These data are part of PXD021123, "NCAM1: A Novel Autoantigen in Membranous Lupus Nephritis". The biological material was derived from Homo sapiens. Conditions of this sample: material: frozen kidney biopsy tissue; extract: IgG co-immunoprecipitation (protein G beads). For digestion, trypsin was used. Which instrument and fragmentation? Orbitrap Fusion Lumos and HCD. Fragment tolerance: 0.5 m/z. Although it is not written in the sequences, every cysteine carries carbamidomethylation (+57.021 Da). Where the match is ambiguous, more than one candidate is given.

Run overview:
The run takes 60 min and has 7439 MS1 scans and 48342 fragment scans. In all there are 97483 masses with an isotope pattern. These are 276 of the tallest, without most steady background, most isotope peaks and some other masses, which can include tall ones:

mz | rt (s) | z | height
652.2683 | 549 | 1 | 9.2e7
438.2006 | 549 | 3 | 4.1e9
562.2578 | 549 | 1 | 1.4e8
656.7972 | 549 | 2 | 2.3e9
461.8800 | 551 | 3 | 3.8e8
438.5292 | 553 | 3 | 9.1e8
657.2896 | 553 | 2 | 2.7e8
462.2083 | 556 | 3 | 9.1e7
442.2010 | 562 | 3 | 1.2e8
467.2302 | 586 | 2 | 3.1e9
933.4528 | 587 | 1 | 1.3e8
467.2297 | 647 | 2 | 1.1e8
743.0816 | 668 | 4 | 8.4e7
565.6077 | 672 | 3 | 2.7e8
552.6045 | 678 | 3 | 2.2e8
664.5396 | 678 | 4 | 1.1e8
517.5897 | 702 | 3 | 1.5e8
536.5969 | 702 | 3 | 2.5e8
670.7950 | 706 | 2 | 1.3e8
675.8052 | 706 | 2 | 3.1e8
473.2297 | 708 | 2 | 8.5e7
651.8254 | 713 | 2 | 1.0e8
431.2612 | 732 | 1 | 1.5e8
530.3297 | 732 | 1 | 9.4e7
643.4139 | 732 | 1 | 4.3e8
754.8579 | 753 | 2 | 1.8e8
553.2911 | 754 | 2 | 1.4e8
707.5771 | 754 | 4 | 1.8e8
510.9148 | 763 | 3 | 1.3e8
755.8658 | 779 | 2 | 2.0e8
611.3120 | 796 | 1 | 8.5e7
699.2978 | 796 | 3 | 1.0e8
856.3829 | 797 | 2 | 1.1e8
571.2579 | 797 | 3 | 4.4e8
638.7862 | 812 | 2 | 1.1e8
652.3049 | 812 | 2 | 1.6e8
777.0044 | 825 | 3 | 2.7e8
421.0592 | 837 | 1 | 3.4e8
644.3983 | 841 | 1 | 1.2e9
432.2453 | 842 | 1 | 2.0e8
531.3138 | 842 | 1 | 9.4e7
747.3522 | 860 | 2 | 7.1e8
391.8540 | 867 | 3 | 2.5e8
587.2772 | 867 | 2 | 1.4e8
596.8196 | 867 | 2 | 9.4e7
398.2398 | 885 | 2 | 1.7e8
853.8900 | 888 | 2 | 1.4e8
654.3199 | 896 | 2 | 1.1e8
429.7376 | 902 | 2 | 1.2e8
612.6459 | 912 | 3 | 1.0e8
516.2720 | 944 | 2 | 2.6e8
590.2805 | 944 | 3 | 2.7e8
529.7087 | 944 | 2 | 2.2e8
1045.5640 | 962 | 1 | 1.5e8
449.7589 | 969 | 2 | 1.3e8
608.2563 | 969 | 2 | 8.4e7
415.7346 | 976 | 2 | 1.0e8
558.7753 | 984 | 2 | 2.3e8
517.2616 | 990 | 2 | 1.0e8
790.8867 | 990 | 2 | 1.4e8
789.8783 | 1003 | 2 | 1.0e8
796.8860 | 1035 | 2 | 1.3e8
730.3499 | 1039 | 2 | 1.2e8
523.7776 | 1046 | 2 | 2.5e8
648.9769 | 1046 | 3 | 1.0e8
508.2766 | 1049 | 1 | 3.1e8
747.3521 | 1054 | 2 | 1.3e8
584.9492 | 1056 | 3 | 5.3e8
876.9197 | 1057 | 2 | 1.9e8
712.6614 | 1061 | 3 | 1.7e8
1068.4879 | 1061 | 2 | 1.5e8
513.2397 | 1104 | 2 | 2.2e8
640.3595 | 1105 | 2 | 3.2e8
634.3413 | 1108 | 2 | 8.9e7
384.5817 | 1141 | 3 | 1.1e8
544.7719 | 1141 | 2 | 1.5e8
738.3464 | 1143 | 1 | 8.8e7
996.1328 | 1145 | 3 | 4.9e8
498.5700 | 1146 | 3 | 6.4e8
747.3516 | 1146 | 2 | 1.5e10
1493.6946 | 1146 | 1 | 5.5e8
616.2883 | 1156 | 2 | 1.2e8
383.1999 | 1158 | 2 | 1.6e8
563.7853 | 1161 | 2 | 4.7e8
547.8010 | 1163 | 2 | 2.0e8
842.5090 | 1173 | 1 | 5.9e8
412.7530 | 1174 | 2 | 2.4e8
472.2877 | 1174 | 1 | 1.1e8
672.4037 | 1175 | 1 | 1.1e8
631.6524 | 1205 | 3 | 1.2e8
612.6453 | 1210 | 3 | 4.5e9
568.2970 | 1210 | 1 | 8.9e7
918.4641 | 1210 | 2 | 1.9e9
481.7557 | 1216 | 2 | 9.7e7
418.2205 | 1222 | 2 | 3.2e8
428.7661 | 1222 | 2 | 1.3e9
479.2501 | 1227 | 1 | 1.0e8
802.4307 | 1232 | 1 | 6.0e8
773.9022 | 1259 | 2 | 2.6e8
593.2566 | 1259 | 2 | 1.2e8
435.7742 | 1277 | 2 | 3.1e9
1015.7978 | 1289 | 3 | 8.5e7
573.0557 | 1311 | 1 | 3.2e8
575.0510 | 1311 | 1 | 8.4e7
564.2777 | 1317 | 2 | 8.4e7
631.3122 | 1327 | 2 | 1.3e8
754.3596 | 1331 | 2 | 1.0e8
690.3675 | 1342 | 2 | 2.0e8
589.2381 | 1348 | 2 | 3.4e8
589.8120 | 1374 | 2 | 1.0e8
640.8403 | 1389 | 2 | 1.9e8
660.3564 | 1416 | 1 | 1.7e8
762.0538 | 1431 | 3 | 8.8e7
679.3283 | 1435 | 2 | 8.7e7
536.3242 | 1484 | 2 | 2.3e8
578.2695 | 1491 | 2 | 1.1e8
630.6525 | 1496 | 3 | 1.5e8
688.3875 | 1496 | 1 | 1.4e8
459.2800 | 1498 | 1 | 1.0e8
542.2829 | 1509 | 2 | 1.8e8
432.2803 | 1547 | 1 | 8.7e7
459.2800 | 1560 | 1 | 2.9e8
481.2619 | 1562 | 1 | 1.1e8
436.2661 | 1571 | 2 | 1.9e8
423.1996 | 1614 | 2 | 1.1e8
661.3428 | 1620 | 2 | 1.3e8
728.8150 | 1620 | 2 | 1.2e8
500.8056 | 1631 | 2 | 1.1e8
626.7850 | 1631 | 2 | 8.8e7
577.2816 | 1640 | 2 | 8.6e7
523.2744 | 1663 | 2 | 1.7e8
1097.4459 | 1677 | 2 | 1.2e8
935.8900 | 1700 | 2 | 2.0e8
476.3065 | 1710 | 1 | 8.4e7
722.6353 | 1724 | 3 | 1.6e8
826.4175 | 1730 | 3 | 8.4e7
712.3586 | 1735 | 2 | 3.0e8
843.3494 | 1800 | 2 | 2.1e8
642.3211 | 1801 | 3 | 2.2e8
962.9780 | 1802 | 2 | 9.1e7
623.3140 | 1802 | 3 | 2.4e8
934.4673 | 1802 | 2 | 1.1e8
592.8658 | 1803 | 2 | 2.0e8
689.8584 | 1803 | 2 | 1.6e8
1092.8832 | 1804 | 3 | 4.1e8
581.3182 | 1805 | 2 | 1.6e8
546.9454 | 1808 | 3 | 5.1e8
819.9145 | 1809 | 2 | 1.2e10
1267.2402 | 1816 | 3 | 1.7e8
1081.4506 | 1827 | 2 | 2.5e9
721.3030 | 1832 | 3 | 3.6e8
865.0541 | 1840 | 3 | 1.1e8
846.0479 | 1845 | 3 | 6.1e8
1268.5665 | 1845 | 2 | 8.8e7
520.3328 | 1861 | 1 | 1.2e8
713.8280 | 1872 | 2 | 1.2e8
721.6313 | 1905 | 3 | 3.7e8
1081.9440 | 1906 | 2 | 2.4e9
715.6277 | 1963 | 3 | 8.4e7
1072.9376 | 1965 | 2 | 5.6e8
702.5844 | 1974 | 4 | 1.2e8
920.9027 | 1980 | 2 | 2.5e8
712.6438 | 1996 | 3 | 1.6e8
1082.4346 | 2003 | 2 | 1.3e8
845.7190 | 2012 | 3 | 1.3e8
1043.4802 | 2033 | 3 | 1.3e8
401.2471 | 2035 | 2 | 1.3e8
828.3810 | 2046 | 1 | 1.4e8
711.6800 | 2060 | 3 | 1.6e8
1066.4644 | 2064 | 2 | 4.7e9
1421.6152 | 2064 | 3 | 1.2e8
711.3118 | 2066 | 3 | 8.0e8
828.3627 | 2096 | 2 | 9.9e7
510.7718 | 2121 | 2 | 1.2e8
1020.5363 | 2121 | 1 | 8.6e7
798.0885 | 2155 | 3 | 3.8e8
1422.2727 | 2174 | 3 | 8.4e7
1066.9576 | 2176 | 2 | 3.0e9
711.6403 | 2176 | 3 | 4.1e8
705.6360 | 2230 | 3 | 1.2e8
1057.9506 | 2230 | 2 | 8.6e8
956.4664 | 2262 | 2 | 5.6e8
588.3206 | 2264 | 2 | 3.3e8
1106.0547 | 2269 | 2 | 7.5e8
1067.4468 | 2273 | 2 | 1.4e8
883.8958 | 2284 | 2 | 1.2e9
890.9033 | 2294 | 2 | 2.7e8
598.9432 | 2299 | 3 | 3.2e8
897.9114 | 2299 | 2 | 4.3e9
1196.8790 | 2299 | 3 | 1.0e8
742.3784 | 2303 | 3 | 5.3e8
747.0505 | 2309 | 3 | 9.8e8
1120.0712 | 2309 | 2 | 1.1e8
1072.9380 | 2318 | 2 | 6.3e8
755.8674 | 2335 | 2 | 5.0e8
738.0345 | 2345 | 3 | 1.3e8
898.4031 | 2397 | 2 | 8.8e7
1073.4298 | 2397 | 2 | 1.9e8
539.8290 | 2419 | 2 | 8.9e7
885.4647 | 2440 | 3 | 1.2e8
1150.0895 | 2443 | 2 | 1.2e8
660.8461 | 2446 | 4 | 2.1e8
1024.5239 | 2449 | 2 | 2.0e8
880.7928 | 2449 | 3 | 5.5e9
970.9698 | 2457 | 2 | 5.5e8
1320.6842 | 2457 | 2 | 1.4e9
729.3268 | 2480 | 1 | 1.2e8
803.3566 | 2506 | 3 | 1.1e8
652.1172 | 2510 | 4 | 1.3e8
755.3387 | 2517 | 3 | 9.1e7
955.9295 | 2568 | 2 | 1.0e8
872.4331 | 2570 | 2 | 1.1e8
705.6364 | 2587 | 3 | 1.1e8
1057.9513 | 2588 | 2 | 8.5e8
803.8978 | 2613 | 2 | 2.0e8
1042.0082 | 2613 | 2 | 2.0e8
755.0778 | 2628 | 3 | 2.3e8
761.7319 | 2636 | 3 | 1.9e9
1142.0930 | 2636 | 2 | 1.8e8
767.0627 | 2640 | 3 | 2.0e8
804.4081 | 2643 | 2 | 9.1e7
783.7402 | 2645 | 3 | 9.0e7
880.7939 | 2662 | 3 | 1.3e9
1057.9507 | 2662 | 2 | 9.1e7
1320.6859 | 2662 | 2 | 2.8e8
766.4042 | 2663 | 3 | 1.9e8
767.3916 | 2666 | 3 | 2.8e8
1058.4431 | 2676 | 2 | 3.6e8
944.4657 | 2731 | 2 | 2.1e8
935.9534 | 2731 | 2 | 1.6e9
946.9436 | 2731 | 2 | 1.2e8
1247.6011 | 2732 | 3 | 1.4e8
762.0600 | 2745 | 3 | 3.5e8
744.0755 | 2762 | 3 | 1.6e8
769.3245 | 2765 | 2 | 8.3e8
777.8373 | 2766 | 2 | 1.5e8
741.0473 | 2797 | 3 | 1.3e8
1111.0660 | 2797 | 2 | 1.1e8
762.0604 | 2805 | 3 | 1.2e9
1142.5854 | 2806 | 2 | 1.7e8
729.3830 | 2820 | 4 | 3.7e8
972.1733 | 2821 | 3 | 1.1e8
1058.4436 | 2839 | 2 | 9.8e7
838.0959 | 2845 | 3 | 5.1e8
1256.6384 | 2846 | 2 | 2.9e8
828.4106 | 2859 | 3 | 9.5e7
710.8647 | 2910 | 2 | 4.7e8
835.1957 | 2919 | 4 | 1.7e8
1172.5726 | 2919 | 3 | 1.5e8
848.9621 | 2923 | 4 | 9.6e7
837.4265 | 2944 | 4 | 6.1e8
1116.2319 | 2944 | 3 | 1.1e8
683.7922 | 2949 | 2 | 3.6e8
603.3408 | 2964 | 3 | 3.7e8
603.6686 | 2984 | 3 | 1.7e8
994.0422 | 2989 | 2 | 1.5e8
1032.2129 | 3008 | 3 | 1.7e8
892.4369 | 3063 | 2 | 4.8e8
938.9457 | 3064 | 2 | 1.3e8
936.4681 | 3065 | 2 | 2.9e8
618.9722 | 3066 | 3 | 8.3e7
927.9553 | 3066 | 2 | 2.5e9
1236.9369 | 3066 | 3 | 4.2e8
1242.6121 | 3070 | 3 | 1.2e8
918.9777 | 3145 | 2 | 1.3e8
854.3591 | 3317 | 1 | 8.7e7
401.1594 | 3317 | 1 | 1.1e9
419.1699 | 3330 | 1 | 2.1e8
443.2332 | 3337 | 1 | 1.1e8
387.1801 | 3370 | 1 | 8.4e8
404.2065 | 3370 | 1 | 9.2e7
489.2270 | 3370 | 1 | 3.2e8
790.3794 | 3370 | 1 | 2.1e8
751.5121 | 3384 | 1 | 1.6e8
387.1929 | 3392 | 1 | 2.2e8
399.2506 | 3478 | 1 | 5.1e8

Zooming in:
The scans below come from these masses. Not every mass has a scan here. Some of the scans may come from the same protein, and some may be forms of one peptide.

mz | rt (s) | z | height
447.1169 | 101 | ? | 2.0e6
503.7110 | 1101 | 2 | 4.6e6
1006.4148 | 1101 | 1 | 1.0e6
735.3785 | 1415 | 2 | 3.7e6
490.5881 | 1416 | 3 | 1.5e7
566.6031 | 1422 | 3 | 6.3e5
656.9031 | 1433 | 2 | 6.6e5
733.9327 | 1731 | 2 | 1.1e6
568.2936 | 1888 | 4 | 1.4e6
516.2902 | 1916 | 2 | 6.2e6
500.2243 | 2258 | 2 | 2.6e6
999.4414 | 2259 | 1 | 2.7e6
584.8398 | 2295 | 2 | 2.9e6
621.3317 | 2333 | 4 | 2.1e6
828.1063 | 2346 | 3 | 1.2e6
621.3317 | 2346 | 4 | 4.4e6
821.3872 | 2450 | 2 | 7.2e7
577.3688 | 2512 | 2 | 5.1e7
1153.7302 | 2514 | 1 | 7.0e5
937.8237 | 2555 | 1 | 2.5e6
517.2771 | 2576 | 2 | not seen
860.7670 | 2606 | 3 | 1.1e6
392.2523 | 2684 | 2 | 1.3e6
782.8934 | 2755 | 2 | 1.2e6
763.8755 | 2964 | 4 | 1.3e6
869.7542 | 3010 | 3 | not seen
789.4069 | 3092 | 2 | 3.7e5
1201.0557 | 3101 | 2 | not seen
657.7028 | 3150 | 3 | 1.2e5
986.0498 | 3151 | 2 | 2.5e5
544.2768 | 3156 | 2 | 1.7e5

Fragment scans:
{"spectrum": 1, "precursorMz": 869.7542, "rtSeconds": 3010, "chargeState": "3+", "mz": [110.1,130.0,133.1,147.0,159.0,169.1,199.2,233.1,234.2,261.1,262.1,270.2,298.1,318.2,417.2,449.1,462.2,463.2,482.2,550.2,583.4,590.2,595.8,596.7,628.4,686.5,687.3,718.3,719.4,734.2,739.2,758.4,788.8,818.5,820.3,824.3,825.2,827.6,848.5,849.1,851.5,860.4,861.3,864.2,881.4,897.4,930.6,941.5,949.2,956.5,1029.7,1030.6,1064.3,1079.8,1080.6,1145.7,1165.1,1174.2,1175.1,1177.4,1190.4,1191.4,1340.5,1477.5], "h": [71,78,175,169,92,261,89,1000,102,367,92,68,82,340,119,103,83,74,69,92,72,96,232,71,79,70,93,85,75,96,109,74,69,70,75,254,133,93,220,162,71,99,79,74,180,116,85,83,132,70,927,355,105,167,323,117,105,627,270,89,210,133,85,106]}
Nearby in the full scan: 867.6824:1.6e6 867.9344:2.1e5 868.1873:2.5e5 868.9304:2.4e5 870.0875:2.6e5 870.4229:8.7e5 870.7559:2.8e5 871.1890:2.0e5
Ion assignments: y1 = 147.0; y3 = 462.2; y4 = 590.2; y6 = 820.3; y7 = 949.2; y8 = 1064.3; y9 = 1177.4; y10 = 1340.5; y11 = 1477.5; y11^2+ = 739.2; y12^2+ = 788.8; y13^2+ = 824.3; y14^2+ = 881.4; y15^2+ = 930.6; y17^2+ = 1029.7; y18^2+ = 1079.8; y19^2+ = 1145.7; y20^2+ = 1174.2; b2 = 261.1; b3 = 318.2; b4 = 449.1; b5 = 550.2; y1-NH3 = 130.0; y20-H2O^2+ = 1165.1; a2 = 233.1; imm H = 110.1; imm W = 159.0
Possible sequences: {"M(ox)IGMTPTVIAVHYLDETEQWEK": "99%"}

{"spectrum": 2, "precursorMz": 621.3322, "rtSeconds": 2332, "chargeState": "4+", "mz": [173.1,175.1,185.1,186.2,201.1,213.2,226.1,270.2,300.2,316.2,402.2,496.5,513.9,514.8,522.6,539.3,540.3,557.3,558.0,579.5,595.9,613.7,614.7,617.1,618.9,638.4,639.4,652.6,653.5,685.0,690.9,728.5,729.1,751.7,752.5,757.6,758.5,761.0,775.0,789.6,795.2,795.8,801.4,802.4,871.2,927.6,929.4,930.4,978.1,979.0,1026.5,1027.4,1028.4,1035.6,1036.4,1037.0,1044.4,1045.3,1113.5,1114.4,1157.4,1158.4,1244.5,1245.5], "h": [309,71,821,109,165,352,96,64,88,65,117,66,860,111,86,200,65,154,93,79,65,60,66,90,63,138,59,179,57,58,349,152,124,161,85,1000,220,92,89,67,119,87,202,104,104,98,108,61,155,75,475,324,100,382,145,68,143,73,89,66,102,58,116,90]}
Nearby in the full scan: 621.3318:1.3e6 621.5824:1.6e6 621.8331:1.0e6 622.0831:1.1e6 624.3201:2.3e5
Ion assignments: y1 = 175.1; y3 = 402.2; y4 = 539.3; y5 = 638.4; y6 = 801.4; y7 = 929.4; y8 = 1026.5; y8^2+ = 513.9; y9 = 1113.5; y9^2+ = 557.3; y10^2+ = 613.7; y14^2+ = 871.2; y15^2+ = 927.6; y15^3+ = 618.9; y16^2+ = 978.1; y16^3+ = 652.6; y17^2+ = 1035.6; y17^3+ = 690.9; y19^3+ = 757.6; y20^3+ = 795.2; b2 = 213.2; b3 = 300.2; b13^2+ = 729.1; a2 = 185.1; p-H2O^4+ = 617.1; y4 isotope = 540.3; y5 isotope = 639.4; y6 isotope = 802.4; y7 isotope = 930.4; y8 isotope = 1027.4; y9 isotope = 1114.4
Possible sequences: {"VLSLDTLDRDQLSPQYVHNLR": "99%"}

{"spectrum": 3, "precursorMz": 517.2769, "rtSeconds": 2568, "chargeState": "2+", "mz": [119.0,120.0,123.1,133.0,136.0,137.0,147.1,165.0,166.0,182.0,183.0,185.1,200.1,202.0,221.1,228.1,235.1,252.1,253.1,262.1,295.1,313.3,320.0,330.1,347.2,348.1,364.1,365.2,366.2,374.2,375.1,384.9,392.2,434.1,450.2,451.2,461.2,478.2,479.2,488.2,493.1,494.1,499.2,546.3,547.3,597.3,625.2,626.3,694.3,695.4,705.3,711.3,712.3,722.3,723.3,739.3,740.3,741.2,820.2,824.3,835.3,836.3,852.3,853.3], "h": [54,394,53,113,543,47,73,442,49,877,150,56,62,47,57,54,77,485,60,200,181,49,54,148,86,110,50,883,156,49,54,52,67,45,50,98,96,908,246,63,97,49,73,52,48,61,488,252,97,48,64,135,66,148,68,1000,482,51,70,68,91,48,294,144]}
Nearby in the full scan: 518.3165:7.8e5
Ion assignments: y1 = 182.0; y2 = 295.1; b2 = 252.1; b3 = 365.2; b4 = 478.2; b5 = 625.2; b6 = 739.3; b7 = 852.3; y3-NH3 = 392.2; b2-NH3 = 235.1; b3-H2O = 347.2; b3-NH3 = 348.1; b4-NH3 = 461.2; b6-NH3 = 722.3; b7-NH3 = 835.3; a4 = 450.2; a5 = 597.3; a6 = 711.3; imm F = 120.0; imm Y = 136.0; b3 isotope = 366.2; b4 isotope = 479.2; b5 isotope = 626.3; b6-NH3 isotope = 723.3; b6 isotope = 740.3; b7-NH3 isotope = 836.3; b7 isotope = 853.3
Possible sequences: {"NHLIFNLY": "99%"}

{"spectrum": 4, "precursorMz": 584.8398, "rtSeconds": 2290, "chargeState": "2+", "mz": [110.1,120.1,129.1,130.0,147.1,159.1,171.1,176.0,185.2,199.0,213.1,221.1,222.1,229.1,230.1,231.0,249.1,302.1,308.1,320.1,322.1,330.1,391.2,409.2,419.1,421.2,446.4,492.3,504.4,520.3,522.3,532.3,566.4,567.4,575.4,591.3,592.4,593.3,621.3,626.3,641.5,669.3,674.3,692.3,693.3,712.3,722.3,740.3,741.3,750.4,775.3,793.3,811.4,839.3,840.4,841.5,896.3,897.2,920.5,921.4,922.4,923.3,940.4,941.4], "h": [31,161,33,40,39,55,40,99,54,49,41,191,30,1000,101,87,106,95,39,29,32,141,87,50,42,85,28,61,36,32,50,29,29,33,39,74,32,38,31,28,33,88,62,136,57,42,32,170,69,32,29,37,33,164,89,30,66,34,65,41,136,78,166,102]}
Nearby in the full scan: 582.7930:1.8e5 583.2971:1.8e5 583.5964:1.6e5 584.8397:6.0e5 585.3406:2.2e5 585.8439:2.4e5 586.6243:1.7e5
Ion assignments: y2 = 229.1; y3 = 330.1; y7 = 750.4; y9 = 920.5; b2 = 249.1; b3 = 320.1; b4 = 419.1; b5 = 532.3; b6 = 669.3; b7 = 740.3; b8 = 839.3; b9 = 940.4; b3-H2O = 302.1; b7-H2O = 722.3; b9-H2O = 922.4; a2 = 221.1; a4 = 391.2; a7 = 712.3; a8 = 811.4; imm H = 110.1; b7 isotope = 741.3; b8 isotope = 840.4; y9 isotope = 921.4; b9-H2O isotope = 923.3; b9 isotope = 941.4
Possible sequences: {"FTAVIHAVTPL": "99%"}

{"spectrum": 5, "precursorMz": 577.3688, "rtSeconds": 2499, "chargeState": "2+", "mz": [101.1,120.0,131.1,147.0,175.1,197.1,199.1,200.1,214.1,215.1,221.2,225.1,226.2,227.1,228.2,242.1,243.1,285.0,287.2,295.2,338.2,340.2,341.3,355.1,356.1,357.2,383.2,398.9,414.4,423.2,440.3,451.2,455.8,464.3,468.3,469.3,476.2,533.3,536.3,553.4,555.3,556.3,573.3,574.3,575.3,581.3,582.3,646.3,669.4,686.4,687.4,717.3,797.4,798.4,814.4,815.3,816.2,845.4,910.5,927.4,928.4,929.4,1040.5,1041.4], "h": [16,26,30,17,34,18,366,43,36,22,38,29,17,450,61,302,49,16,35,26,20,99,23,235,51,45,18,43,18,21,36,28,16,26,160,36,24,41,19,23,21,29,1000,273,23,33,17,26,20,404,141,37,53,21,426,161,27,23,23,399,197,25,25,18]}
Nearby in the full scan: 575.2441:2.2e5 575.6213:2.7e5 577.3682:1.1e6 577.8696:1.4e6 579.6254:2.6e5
Ion assignments: y1 = 175.1; y4 = 476.2; y5 = 573.3; y5^2+ = 287.2; y6 = 686.4; y7 = 814.4; y8 = 927.4; y8^2+ = 464.3; b2 = 227.1; b3 = 340.2; b4 = 468.3; b5 = 581.3; y5-H2O = 555.3; y5-NH3 = 556.3; y7-NH3 = 797.4; y8-NH3 = 910.5; b4-NH3 = 451.2; a2 = 199.1; a4 = 440.3; a5 = 553.4; b4 isotope = 469.3; y5 isotope = 574.3; y6 isotope = 687.4; y7-NH3 isotope = 798.4; y7 isotope = 815.3; y8 isotope = 928.4
Possible sequences: {"LLLQIPSTIR": "99%"}

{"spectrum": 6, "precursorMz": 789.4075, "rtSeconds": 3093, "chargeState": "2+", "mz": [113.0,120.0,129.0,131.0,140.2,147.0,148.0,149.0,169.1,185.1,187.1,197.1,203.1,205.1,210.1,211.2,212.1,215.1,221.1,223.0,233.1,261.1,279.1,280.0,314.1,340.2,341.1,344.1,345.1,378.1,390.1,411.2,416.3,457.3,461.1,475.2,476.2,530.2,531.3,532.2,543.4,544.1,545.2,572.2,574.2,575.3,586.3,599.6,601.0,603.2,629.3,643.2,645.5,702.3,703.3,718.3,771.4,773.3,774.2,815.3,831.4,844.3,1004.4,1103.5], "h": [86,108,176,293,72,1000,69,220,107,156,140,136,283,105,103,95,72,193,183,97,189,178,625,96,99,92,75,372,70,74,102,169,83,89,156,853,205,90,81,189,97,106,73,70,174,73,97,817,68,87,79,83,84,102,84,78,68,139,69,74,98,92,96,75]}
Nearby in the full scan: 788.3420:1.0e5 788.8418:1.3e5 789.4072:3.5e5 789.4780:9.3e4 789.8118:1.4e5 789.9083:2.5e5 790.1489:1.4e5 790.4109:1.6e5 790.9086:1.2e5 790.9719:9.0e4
Ion assignments: y2 = 279.1; y3 = 378.1; y4 = 475.2; b2 = 261.1; b3 = 390.1; b4 = 461.1; b6 = 702.3; b7 = 773.3; b8 = 844.3; b10 = 1103.5; a2 = 233.1; y5 or b5 = 574.2; y9 or b9 = 1004.4; y4 isotope = 476.2; b7 isotope = 774.2
Possible sequences: {"FLEALQAACVPVM(ox)L": "99%"}

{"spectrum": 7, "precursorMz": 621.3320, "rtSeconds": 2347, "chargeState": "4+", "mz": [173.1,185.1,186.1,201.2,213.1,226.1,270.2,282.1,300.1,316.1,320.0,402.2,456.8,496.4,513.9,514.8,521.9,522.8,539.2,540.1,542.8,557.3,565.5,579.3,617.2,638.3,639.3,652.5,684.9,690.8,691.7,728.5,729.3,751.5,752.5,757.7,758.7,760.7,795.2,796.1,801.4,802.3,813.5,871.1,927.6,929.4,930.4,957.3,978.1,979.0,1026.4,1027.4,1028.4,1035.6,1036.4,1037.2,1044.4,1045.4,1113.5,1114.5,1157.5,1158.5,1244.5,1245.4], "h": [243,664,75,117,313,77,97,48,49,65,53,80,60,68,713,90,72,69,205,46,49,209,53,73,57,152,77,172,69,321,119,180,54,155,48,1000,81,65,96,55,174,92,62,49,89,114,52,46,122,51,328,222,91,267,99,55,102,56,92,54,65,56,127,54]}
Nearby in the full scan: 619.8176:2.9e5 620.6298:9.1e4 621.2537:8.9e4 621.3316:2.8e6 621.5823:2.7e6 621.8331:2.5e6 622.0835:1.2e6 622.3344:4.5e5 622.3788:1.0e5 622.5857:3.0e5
Same precursor as scan 2 and at about the same time. Recurring here: that scan's y14^2+, y15^2+, y16^2+, y16^3+, y17^2+, y17^3+, y19^3+ and y20^3+.
Ion assignments: y3 = 402.2; y4 = 539.2; y5 = 638.3; y6 = 801.4; y7 = 929.4; y8 = 1026.4; y8^2+ = 513.9; y9 = 1113.5; y9^2+ = 557.3; y13^2+ = 813.5; y14^2+ = 871.1; y15^2+ = 927.6; y16^2+ = 978.1; y16^3+ = 652.5; y17^2+ = 1035.6; y17^3+ = 690.8; y19^3+ = 757.7; y20^3+ = 795.2; b2 = 213.1; b3 = 300.1; b3-H2O = 282.1; a2 = 185.1; y4^2+ or y2-H2O = 270.2; y4 isotope = 540.1; y5 isotope = 639.3; y6 isotope = 802.3; y7 isotope = 930.4; y8 isotope = 1027.4; y9 isotope = 1114.5
Possible sequences: {"VLSLDTLDRDQLSPQYVHNLR": "99%"}

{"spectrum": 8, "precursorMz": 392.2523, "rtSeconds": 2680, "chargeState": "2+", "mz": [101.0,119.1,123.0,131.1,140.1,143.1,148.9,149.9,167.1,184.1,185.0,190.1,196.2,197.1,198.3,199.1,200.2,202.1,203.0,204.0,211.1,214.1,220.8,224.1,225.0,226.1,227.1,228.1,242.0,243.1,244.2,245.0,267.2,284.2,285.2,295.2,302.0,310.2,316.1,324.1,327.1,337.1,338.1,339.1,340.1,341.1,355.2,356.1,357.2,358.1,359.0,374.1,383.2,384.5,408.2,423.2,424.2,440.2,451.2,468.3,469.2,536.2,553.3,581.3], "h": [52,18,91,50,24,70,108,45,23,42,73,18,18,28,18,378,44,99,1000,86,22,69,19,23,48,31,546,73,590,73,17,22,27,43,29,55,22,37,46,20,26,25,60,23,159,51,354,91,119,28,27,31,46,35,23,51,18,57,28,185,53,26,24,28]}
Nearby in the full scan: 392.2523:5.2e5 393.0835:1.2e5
Compared with scan 5, this peptide measures about 370.23 Da lighter. Recurring here: that scan's b2, b3, b4 and b5. Moved by the same mass: scan 5's y5 to 203.0 (y2 here), y6 to 316.1 (y3 here).
Ion assignments: y2 = 203.0; y3 = 316.1; b2 = 227.1; b3 = 340.1; b4 = 468.3; b5 = 581.3; y2-H2O = 185.0; a2 = 199.1; b4 isotope = 469.2
Possible sequences: {"LLLQIPS": "75%"}

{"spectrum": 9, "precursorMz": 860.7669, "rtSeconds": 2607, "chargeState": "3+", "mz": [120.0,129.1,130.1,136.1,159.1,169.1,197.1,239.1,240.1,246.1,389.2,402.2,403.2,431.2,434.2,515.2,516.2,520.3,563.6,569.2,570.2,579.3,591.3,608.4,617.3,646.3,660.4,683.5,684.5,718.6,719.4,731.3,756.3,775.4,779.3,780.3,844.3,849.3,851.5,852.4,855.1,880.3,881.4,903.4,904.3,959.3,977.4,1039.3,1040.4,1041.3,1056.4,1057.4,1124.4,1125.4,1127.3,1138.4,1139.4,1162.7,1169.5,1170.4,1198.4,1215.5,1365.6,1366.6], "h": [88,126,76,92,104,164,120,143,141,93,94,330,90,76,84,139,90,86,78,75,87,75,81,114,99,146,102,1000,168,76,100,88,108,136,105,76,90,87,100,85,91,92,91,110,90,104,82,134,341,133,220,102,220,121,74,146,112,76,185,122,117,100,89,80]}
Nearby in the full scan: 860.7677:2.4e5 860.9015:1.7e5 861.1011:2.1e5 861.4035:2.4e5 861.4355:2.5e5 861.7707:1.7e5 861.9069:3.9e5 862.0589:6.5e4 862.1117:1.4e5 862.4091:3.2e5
Ion assignments: y4 = 402.2; y5 = 515.2; y6 = 646.3; y7 = 775.4; y8 = 903.4; y9 = 1040.4; y12 = 1365.6; y12^2+ = 683.5; y19^2+ = 1056.4; y21^2+ = 1162.7; b2^2+ = 129.1; b11 = 1215.5; b11^2+ = 608.4; b2-H2O = 239.1; b10-NH3 = 1127.3; imm F = 120.0; y4 isotope = 403.2; y9 isotope = 1041.3; y12 isotope = 1366.6
Possible sequences: {"QKPDGVFQEDAP(ox)VIHQEMIGGLR": "35%"}

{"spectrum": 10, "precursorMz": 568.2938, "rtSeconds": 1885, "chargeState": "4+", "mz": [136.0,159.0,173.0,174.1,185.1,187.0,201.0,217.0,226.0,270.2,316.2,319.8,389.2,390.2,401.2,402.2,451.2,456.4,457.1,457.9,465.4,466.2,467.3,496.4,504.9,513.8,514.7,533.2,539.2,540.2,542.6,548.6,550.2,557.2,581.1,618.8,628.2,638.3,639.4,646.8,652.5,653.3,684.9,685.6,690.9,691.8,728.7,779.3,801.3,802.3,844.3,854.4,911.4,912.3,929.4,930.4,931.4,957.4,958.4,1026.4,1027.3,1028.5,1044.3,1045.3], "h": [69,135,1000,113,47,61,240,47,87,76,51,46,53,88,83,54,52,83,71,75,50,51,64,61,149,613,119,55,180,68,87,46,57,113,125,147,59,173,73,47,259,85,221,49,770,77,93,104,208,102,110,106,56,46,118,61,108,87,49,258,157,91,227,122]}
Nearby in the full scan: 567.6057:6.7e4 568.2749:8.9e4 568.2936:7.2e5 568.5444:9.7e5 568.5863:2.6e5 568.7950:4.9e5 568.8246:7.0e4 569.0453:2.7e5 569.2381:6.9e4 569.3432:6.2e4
Compared with scan 7, this peptide measures about 212.15 Da lighter. Recurring here: that scan's y4, y5, y7, y8, y9^2+, y16^3+ and y17^3+.
Ion assignments: y4 = 539.2; y5 = 638.3; y7 = 929.4; y8 = 1026.4; y9^2+ = 557.2; y13^3+ = 542.6; y14^3+ = 581.1; y15^3+ = 618.8; y16^3+ = 652.5; y17^3+ = 690.9; b2 = 201.0; b3 = 316.2; b9 = 1044.3; y7-H2O = 911.4; a2 = 173.0; b7^2+ or y6^2+ = 401.2; y8^2+ or b9-H2O^2+ = 513.8; y6 or b7 = 801.3; imm Y = 136.0; y4 isotope = 540.2; y5 isotope = 639.4; y7 isotope = 930.4; y8 isotope = 1027.3; b9 isotope = 1045.3
Possible sequences: {"SLDTLDRDQLSPQYVHNLR": "99%"}

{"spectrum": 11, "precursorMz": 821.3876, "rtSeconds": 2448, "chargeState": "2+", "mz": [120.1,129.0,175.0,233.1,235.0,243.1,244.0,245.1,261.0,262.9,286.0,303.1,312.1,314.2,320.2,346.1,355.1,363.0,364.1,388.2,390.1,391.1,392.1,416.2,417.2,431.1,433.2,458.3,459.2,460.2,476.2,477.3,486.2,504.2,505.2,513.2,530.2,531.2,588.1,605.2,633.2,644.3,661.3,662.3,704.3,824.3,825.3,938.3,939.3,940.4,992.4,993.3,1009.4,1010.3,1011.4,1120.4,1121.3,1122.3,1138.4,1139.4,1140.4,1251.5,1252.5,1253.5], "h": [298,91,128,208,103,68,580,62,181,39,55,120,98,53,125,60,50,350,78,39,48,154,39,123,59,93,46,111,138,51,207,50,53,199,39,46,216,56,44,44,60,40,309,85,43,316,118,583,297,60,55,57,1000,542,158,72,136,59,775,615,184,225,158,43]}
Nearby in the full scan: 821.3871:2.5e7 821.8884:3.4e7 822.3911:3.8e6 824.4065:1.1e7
Ion assignments: y1 = 175.0; y2 = 303.1; y3 = 416.2; y4 = 530.2; y5 = 661.3; y6 = 824.3; y7 = 938.3; y8 = 1009.4; y9 = 1138.4; y10 = 1251.5; b2 = 129.0; b3 = 244.0; b4 = 391.1; b5 = 504.2; b6 = 633.2; b7 = 704.3; y2-NH3 = 286.0; y4-NH3 = 513.2; y5-NH3 = 644.3; y8-NH3 = 992.4; y9-H2O = 1120.4; y9-NH3 = 1121.3; b5-H2O = 486.2; a4 = 363.0; a5 = 476.2; a6 = 605.2; imm F = 120.1; b4 isotope = 392.1; y4 isotope = 531.2; y5 isotope = 662.3; y6 isotope = 825.3; y7 isotope = 939.3; y8 isotope = 1010.3; y9-NH3 isotope = 1122.3; y9 isotope = 1139.4; y10 isotope = 1252.5
Possible sequences: {"AGDFLEANYMNLQR": "99%"}

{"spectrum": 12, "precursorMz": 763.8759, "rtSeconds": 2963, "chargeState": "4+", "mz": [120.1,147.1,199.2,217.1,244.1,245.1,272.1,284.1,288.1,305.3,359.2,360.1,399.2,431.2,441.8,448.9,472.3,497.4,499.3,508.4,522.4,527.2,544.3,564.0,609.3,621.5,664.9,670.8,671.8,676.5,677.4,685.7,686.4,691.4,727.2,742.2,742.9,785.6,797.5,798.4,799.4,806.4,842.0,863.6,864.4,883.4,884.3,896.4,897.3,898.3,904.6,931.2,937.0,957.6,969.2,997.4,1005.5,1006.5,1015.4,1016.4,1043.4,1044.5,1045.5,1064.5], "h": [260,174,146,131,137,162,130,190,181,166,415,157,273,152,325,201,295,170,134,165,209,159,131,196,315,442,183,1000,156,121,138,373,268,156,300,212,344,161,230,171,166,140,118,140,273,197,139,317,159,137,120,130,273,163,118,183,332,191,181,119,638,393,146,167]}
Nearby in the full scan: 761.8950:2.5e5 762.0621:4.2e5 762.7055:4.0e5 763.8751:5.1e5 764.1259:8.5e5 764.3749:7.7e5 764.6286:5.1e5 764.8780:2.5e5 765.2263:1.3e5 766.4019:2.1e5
Ion assignments: y2 = 272.1; y3 = 359.2; y4 = 472.3; y5 = 609.3; y5^2+ = 305.3; y8^2+ = 441.8; y9 = 997.4; y9^2+ = 499.3; y10^2+ = 564.0; y11^2+ = 621.5; y12^2+ = 685.7; y13^2+ = 742.2; y14^2+ = 806.4; y17^2+ = 1005.5; y17^3+ = 670.8; y24^3+ = 937.0; b2 = 245.1; b4 = 431.2; b5 = 544.3; b7^2+ = 399.2; b9 = 1043.4; b9^2+ = 522.4; b13^2+ = 785.6; b14^2+ = 842.0; y6-NH3 = 691.4; a2 = 217.1; b7 or y14-H2O^2+ = 797.5; imm F = 120.1; b9 isotope = 1044.5
Possible sequences: {"FPDALRPFVPWDQLEN(deam)EDSSVHISPR": "95%"}

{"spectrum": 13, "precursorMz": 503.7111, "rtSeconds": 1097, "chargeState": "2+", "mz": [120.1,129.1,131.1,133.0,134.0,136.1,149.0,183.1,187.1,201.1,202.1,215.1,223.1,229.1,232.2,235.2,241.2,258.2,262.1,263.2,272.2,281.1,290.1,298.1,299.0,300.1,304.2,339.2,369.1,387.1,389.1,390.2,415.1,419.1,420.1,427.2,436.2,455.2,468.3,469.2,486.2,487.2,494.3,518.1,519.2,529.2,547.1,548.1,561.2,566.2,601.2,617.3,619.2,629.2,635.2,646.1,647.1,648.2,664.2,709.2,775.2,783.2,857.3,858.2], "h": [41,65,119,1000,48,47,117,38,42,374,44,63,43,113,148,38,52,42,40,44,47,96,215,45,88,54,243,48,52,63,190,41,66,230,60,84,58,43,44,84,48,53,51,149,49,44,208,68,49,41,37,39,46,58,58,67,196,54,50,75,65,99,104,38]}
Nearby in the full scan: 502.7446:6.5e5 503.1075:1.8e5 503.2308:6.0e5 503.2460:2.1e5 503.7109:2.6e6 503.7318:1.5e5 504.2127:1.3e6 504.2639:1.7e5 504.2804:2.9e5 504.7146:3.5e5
Ion assignments: y1 = 133.0; y2 = 232.2; b2 = 229.1; b3 = 389.1; b4 = 518.1; b5 = 647.1; b6 = 775.2; y2-NH3 = 215.1; b5-H2O = 629.2; b7-NH3 = 857.3; a2 = 201.1; a5 = 619.2; b3 isotope = 390.2; b4 isotope = 519.2; b5 isotope = 648.2; b7-NH3 isotope = 858.2
Possible sequences: {"DICEEQVN": "99%"}

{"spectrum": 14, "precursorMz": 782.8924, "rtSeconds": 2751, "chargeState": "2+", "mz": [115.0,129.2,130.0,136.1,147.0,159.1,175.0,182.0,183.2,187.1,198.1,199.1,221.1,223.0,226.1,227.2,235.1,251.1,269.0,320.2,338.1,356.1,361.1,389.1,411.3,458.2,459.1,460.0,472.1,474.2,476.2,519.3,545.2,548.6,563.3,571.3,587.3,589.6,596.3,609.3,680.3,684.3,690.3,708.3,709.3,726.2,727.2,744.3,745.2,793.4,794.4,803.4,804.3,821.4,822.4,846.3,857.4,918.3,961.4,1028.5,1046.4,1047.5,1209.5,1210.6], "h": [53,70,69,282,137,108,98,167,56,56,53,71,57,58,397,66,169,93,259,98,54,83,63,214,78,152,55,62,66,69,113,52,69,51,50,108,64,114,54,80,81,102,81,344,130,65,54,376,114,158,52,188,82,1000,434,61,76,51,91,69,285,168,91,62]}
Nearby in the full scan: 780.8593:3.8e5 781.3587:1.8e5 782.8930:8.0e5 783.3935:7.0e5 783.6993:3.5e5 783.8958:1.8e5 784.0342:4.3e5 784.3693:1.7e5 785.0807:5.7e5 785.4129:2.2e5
Ion assignments: y1 = 182.0; y2 = 269.0; y3 = 356.1; y4 = 519.3; y6 = 744.3; y7 = 857.4; b2 = 235.1; b6 = 609.3; b7 = 708.3; b8 = 821.4; b9 = 918.3; b10 = 1046.4; b11 = 1209.5; y3-H2O = 338.1; y6-H2O = 726.2; b7-H2O = 690.3; b8-H2O = 803.4; b10-H2O = 1028.5; a7 = 680.3; a8 = 793.4; imm Y = 136.1; b7 isotope = 709.3; y6 isotope = 745.2; b8-H2O isotope = 804.3; b8 isotope = 822.4; b10 isotope = 1047.5; b11 isotope = 1210.6
Possible sequences: {"HPGGLFVLPQYSSY": "99%"}

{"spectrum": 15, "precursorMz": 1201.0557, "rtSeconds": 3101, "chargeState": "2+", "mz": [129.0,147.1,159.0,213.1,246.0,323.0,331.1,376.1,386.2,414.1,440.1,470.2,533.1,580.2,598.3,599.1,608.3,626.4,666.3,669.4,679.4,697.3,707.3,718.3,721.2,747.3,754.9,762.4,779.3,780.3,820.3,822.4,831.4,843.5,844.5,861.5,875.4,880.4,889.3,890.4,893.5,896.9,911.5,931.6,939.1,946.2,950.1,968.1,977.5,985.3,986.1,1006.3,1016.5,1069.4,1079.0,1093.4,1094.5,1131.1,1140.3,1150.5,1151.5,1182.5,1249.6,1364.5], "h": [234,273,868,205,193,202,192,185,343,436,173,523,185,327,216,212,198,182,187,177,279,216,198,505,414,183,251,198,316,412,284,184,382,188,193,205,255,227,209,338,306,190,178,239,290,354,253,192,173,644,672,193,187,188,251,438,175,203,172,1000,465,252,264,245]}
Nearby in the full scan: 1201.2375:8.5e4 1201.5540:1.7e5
Ion assignments: y1 = 147.1; y3 = 331.1; y5 = 533.1; y7 = 718.3; y8 = 831.4; y9 = 946.2; y10 = 1093.4; y11 = 1150.5; y12 = 1249.6; y13 = 1364.5; y14^2+ = 747.3; y18^2+ = 985.3; b3 = 246.0; y1-H2O = 129.0; b4-H2O = 414.1; imm W = 159.0; y10 isotope = 1094.5; y11 isotope = 1151.5
Possible sequences: {"SGTWPDYTEDVGFDIGQAMLAK": "99%"}

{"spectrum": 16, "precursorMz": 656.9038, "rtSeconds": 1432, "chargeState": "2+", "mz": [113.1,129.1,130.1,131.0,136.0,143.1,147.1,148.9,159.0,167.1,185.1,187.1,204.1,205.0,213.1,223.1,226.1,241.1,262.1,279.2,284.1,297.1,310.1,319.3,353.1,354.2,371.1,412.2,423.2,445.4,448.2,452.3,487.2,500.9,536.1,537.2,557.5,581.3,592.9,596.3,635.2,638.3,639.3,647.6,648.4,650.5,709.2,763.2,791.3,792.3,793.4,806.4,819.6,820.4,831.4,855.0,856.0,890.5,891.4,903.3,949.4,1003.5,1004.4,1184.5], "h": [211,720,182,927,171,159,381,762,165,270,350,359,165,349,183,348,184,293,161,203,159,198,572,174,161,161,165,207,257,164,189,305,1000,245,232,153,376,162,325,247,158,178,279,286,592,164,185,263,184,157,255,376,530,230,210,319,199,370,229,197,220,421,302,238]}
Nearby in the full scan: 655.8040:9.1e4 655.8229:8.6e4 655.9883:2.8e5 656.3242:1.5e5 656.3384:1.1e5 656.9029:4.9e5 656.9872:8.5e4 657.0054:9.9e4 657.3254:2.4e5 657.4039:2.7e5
Ion assignments: y1 = 147.1; y2 = 310.1; y3 = 423.2; y5 = 635.2; y7 = 831.4; y11 = 1184.5; y11^2+ = 592.9; b2 = 226.1; b8 = 791.3; b9 = 890.5; b10 = 1003.5; y1-H2O = 129.1; imm Y = 136.0; b9 isotope = 891.4; b10 isotope = 1004.4
Possible sequences: {"KPGQAPVLVIYK": "98%"}

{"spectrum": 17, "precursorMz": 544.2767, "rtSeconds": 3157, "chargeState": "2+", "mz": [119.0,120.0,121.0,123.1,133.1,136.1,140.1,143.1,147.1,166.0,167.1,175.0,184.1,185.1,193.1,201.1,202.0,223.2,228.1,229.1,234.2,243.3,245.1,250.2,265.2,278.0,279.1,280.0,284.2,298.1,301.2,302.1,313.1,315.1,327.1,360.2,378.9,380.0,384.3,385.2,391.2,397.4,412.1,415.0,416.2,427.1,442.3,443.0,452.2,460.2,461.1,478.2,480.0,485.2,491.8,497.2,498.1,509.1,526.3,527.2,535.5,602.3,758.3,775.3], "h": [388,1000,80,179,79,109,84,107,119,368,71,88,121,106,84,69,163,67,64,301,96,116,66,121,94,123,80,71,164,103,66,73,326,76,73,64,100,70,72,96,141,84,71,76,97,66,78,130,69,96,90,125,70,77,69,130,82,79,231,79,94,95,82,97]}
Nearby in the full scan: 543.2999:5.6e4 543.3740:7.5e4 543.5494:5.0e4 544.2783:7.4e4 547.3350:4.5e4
Ion assignments: y1 = 166.0; y2 = 313.1; b2 = 278.0; b3 = 391.2; b4 = 478.2; b7 = 775.3; b4-H2O = 460.2; b7-NH3 = 758.3; p-H2O^2+ = 535.5; imm F = 120.0
Possible sequences: {"YNLSPSIFF": "98%"}

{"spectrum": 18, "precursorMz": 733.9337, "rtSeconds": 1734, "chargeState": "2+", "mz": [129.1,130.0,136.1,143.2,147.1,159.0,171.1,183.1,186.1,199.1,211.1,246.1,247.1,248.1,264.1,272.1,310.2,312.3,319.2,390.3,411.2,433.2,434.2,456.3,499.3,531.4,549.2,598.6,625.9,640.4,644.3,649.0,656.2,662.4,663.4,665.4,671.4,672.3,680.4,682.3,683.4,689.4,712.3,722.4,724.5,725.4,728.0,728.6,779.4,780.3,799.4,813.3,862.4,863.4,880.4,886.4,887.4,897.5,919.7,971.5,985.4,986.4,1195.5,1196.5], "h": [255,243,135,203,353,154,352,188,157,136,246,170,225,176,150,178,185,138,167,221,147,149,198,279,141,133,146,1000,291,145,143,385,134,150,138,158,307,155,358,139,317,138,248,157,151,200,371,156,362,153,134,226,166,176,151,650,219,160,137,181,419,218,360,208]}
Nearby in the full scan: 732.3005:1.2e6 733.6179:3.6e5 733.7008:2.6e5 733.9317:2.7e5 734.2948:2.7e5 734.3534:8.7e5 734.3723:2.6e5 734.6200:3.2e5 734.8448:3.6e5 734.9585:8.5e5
Ion assignments: y1 = 147.1; y4 = 456.3; y6 = 671.4; y7 = 799.4; y8 = 886.4; y9 = 985.4; y11 = 1195.5; y11^2+ = 598.6; y12^2+ = 649.0; b2 = 171.1; b3 = 272.1; y1-H2O = 129.1; b8-NH3 = 779.4; a2 = 143.2; y6 isotope = 672.3; b8-NH3 isotope = 780.3; y8 isotope = 887.4; y9 isotope = 986.4; y11 isotope = 1196.5
Possible sequences: {"AVTPLVSQSQPVLK": "99%"}

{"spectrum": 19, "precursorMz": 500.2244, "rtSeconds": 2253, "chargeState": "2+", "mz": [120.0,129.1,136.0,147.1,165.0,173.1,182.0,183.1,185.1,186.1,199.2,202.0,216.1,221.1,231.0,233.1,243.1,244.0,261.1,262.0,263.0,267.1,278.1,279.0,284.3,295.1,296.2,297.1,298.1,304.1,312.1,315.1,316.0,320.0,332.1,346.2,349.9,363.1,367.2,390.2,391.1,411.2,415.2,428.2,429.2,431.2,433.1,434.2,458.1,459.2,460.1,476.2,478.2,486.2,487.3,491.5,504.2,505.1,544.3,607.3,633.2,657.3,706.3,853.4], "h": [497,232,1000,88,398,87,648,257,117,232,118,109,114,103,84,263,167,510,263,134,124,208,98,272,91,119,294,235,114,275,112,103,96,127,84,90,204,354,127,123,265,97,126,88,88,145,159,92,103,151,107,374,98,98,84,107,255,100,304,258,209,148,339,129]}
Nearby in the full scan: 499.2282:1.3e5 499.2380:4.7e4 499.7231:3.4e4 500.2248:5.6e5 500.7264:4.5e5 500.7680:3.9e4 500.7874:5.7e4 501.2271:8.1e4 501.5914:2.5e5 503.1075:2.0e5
Relative to scan 11, this peptide measures about 642.33 Da lighter. Shared peaks include that scan's b2, b3, b4, b5 and b6. Moved by the same mass: scan 11's y6 to 182.0 (y1 here), y7 to 296.2 (y2 here), y8 to 367.2 (y3 here).
Ion assignments: y1 = 182.0; y2 = 296.2; y3 = 367.2; b2 = 129.1; b3 = 244.0; b4 = 391.1; b5 = 504.2; b6 = 633.2; y2-H2O = 278.1; y2-NH3 = 279.0; y4-H2O = 478.2; y7-H2O = 853.4; b5-H2O = 486.2; a3 = 216.1; p-H2O^2+ = 491.5; imm F = 120.0; imm Y = 136.0; b5 isotope = 505.1
Possible sequences: {"AGDFLEANY": "99%"}

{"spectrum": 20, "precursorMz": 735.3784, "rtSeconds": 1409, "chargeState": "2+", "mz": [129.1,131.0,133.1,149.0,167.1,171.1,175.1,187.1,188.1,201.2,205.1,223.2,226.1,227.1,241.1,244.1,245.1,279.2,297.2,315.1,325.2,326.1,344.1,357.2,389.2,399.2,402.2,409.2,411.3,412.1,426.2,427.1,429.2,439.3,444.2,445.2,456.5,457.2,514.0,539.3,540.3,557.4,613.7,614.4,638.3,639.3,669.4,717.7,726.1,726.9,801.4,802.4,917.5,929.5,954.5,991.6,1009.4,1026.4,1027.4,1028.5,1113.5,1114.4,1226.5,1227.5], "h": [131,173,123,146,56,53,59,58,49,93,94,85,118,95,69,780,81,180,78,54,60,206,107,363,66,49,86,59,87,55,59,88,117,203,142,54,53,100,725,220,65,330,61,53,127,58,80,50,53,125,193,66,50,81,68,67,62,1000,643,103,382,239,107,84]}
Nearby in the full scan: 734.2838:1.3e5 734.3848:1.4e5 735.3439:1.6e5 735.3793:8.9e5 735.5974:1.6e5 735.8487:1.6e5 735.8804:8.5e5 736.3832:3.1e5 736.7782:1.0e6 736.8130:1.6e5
Relative to scan 10, the neutral mass is about 800.40 Da lighter. Shared peaks include that scan's y4, y5, y7, y8 and y9^2+. Moved by the same mass: scan 10's b9 to 244.1 (b2 here).
Ion assignments: y1 = 175.1; y3 = 402.2; y4 = 539.3; y5 = 638.3; y6 = 801.4; y7 = 929.5; y8 = 1026.4; y8^2+ = 514.0; y9 = 1113.5; y9^2+ = 557.4; y10 = 1226.5; b2 = 244.1; b3 = 357.2; b4 = 444.2; y8-NH3 = 1009.4; b2-H2O = 226.1; b4-H2O = 426.2; b4-NH3 = 427.1; b4 isotope = 445.2; y4 isotope = 540.3; y5 isotope = 639.3; y6 isotope = 802.4; y8 isotope = 1027.4; y9 isotope = 1114.4; y10 isotope = 1227.5
Possible sequences: {"DQLSPQYVHNLR": "99%"}

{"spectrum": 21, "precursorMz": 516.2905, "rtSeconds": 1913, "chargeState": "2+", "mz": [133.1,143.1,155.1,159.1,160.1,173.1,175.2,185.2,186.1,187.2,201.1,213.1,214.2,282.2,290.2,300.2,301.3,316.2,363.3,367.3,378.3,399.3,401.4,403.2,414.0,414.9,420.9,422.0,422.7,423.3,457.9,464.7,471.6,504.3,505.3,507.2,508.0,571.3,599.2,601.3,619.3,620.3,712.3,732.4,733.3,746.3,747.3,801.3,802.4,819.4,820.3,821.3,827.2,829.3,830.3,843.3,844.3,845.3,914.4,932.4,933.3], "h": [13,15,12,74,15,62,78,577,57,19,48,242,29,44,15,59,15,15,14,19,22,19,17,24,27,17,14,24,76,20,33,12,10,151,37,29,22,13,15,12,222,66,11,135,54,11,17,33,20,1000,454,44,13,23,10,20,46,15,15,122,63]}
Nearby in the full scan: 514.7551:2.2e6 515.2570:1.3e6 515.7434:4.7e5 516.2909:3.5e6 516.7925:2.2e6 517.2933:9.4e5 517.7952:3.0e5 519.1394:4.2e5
Against scan 2, the neutral mass is about 1450.73 Da lighter. Recurring here: that scan's b2, b3 and y1.
Ion assignments: y1 = 175.2; y3 = 403.2; y4 = 504.3; y5 = 619.3; y6 = 732.4; y7 = 819.4; y8 = 932.4; b2 = 213.1; b3 = 300.2; y7-H2O = 801.3; b3-H2O = 282.2; a2 = 185.2; p-H2O^2+ = 507.2; y4 isotope = 505.3; y5 isotope = 620.3; y6 isotope = 733.3; y7 isotope = 820.3; y8 isotope = 933.3
Possible sequences: {"VLSLDTLDR": "99%"}

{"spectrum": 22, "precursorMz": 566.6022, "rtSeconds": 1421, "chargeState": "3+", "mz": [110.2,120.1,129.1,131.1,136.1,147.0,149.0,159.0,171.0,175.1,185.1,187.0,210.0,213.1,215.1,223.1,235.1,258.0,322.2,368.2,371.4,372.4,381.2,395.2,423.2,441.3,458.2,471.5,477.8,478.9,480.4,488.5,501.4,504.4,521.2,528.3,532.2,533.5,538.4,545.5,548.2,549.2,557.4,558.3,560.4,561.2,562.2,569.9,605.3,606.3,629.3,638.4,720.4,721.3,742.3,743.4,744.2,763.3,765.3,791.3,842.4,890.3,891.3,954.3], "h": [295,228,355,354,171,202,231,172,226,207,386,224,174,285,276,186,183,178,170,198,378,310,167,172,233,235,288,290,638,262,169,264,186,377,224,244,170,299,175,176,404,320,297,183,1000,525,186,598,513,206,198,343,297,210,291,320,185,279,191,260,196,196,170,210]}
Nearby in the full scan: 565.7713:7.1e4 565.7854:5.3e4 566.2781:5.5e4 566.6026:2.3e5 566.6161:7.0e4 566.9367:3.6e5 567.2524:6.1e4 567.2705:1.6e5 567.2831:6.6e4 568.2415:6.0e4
Ion assignments: y1 = 175.1; y3 = 458.2; y4 = 605.3; y5 = 742.3; y7 = 954.3; y7^2+ = 477.8; y8^2+ = 521.2; y9^2+ = 569.9; y10^2+ = 638.4; y12^2+ = 763.3; b4 = 423.2; b10-H2O^2+ = 538.4; a3 = 258.0; a6 or y10-H2O^2+ = 629.3; imm H = 110.2; imm F = 120.1; imm W = 159.0; y4 isotope = 606.3
Possible sequences: {"N(deam)GLHHPSPDHFWPR": "98%"}

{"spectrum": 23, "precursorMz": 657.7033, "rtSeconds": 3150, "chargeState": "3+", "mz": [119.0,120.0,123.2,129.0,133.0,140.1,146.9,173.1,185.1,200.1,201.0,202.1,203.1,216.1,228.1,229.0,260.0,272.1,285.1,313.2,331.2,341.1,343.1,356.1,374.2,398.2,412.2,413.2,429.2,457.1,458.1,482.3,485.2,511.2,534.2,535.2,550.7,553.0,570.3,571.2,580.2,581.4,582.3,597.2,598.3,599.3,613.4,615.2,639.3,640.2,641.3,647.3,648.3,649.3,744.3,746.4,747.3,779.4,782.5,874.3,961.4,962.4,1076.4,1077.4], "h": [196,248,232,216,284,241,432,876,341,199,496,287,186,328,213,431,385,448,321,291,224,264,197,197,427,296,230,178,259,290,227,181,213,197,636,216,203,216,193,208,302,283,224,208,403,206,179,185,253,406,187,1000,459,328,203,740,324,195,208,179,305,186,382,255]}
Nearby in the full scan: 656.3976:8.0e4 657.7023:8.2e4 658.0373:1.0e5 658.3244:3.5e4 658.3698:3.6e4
Ion assignments: y1 = 146.9; y4 = 374.2; y5 = 534.2; y6 = 647.3; y7 = 746.4; y8 = 874.3; y9 = 961.4; y10 = 1076.4; y14^2+ = 744.3; b2 = 201.0; b3 = 272.1; b5 = 485.2; b6 = 598.3; b8 = 782.5; b12^2+ = 613.4; y1-H2O = 129.0; y2-H2O = 228.1; b6-H2O = 580.2; a2 = 173.1; a6 = 570.3; y5 isotope = 535.2; b6 isotope = 599.3; y6 isotope = 648.3; y7 isotope = 747.3; y9 isotope = 962.4; y10 isotope = 1077.4
Possible sequences: {"SLAVNLIAIDSQVLCGAVK": "99%"}

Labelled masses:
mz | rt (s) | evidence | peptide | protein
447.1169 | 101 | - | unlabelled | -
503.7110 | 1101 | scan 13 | DICEEQVN | C3
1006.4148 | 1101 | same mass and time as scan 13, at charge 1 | DICEEQVN | C3
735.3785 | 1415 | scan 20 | DQLSPQYVHNLR | EXT1
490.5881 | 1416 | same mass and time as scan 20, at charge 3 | DQLSPQYVHNLR | EXT1
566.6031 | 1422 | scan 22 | N(deam)GLHHPSPDHFWPR | EXT1
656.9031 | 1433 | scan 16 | KPGQAPVLVIYK | IGLV3-27 (or a close relative)
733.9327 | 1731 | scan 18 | AVTPLVSQSQPVLK | EXT1
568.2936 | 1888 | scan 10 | SLDTLDRDQLSPQYVHNLR | EXT1
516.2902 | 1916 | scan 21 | VLSLDTLDR | EXT1
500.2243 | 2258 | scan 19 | AGDFLEANY | C3
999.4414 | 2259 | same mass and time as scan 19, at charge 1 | AGDFLEANY | C3
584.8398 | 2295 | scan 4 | FTAVIHAVTPL | EXT1
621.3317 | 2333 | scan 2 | VLSLDTLDRDQLSPQYVHNLR | EXT1
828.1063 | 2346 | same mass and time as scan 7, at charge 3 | VLSLDTLDRDQLSPQYVHNLR | EXT1
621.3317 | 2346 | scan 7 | VLSLDTLDRDQLSPQYVHNLR | EXT1
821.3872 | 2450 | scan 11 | AGDFLEANYMNLQR | C3
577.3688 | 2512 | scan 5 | LLLQIPSTIR | EXT1
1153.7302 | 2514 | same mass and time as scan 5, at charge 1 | LLLQIPSTIR | EXT1
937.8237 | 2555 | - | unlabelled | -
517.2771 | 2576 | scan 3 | NHLIFNLY | EXT1
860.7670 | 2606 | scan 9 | QKPDGVFQEDAP(ox)VIHQEMIGGLR (only a guess) | C3, if the peptide is right
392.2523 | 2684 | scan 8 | LLLQIPS (uncertain) | EXT1 (or a close relative), if the peptide is right
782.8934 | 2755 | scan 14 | HPGGLFVLPQYSSY | EXT1
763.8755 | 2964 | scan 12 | FPDALRPFVPWDQLEN(deam)EDSSVHISPR | EXT1
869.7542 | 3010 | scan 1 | M(ox)IGMTPTVIAVHYLDETEQWEK | C3
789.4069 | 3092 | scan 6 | FLEALQAACVPVM(ox)L | EXT1
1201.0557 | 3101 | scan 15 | SGTWPDYTEDVGFDIGQAMLAK | EXT1
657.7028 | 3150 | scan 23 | SLAVNLIAIDSQVLCGAVK | C3
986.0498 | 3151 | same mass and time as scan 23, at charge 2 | SLAVNLIAIDSQVLCGAVK | C3
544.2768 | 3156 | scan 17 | YNLSPSIFF | SORD

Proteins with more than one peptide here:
- Scans 1, 11, 13, 19 and 23: 5 peptides of Complement C3 (C3, P01024). These scans cover residues 1015-1036, 1087-1105, 1156-1163 and 1172-1185 of its 1663 residues. Scan 9 may belong here too.
- Scans 2, 3, 4, 5, 6, 7, 10, 12, 14, 15, 18, 20, 21 and 22: 13 peptides of Exostosin-1 (EXT1, Q16394). These scans cover residues 44-83, 155-175, 189-218, 347-360, 385-394, 448-461 and 480-499 of its 746 residues. Scan 8 may belong here too.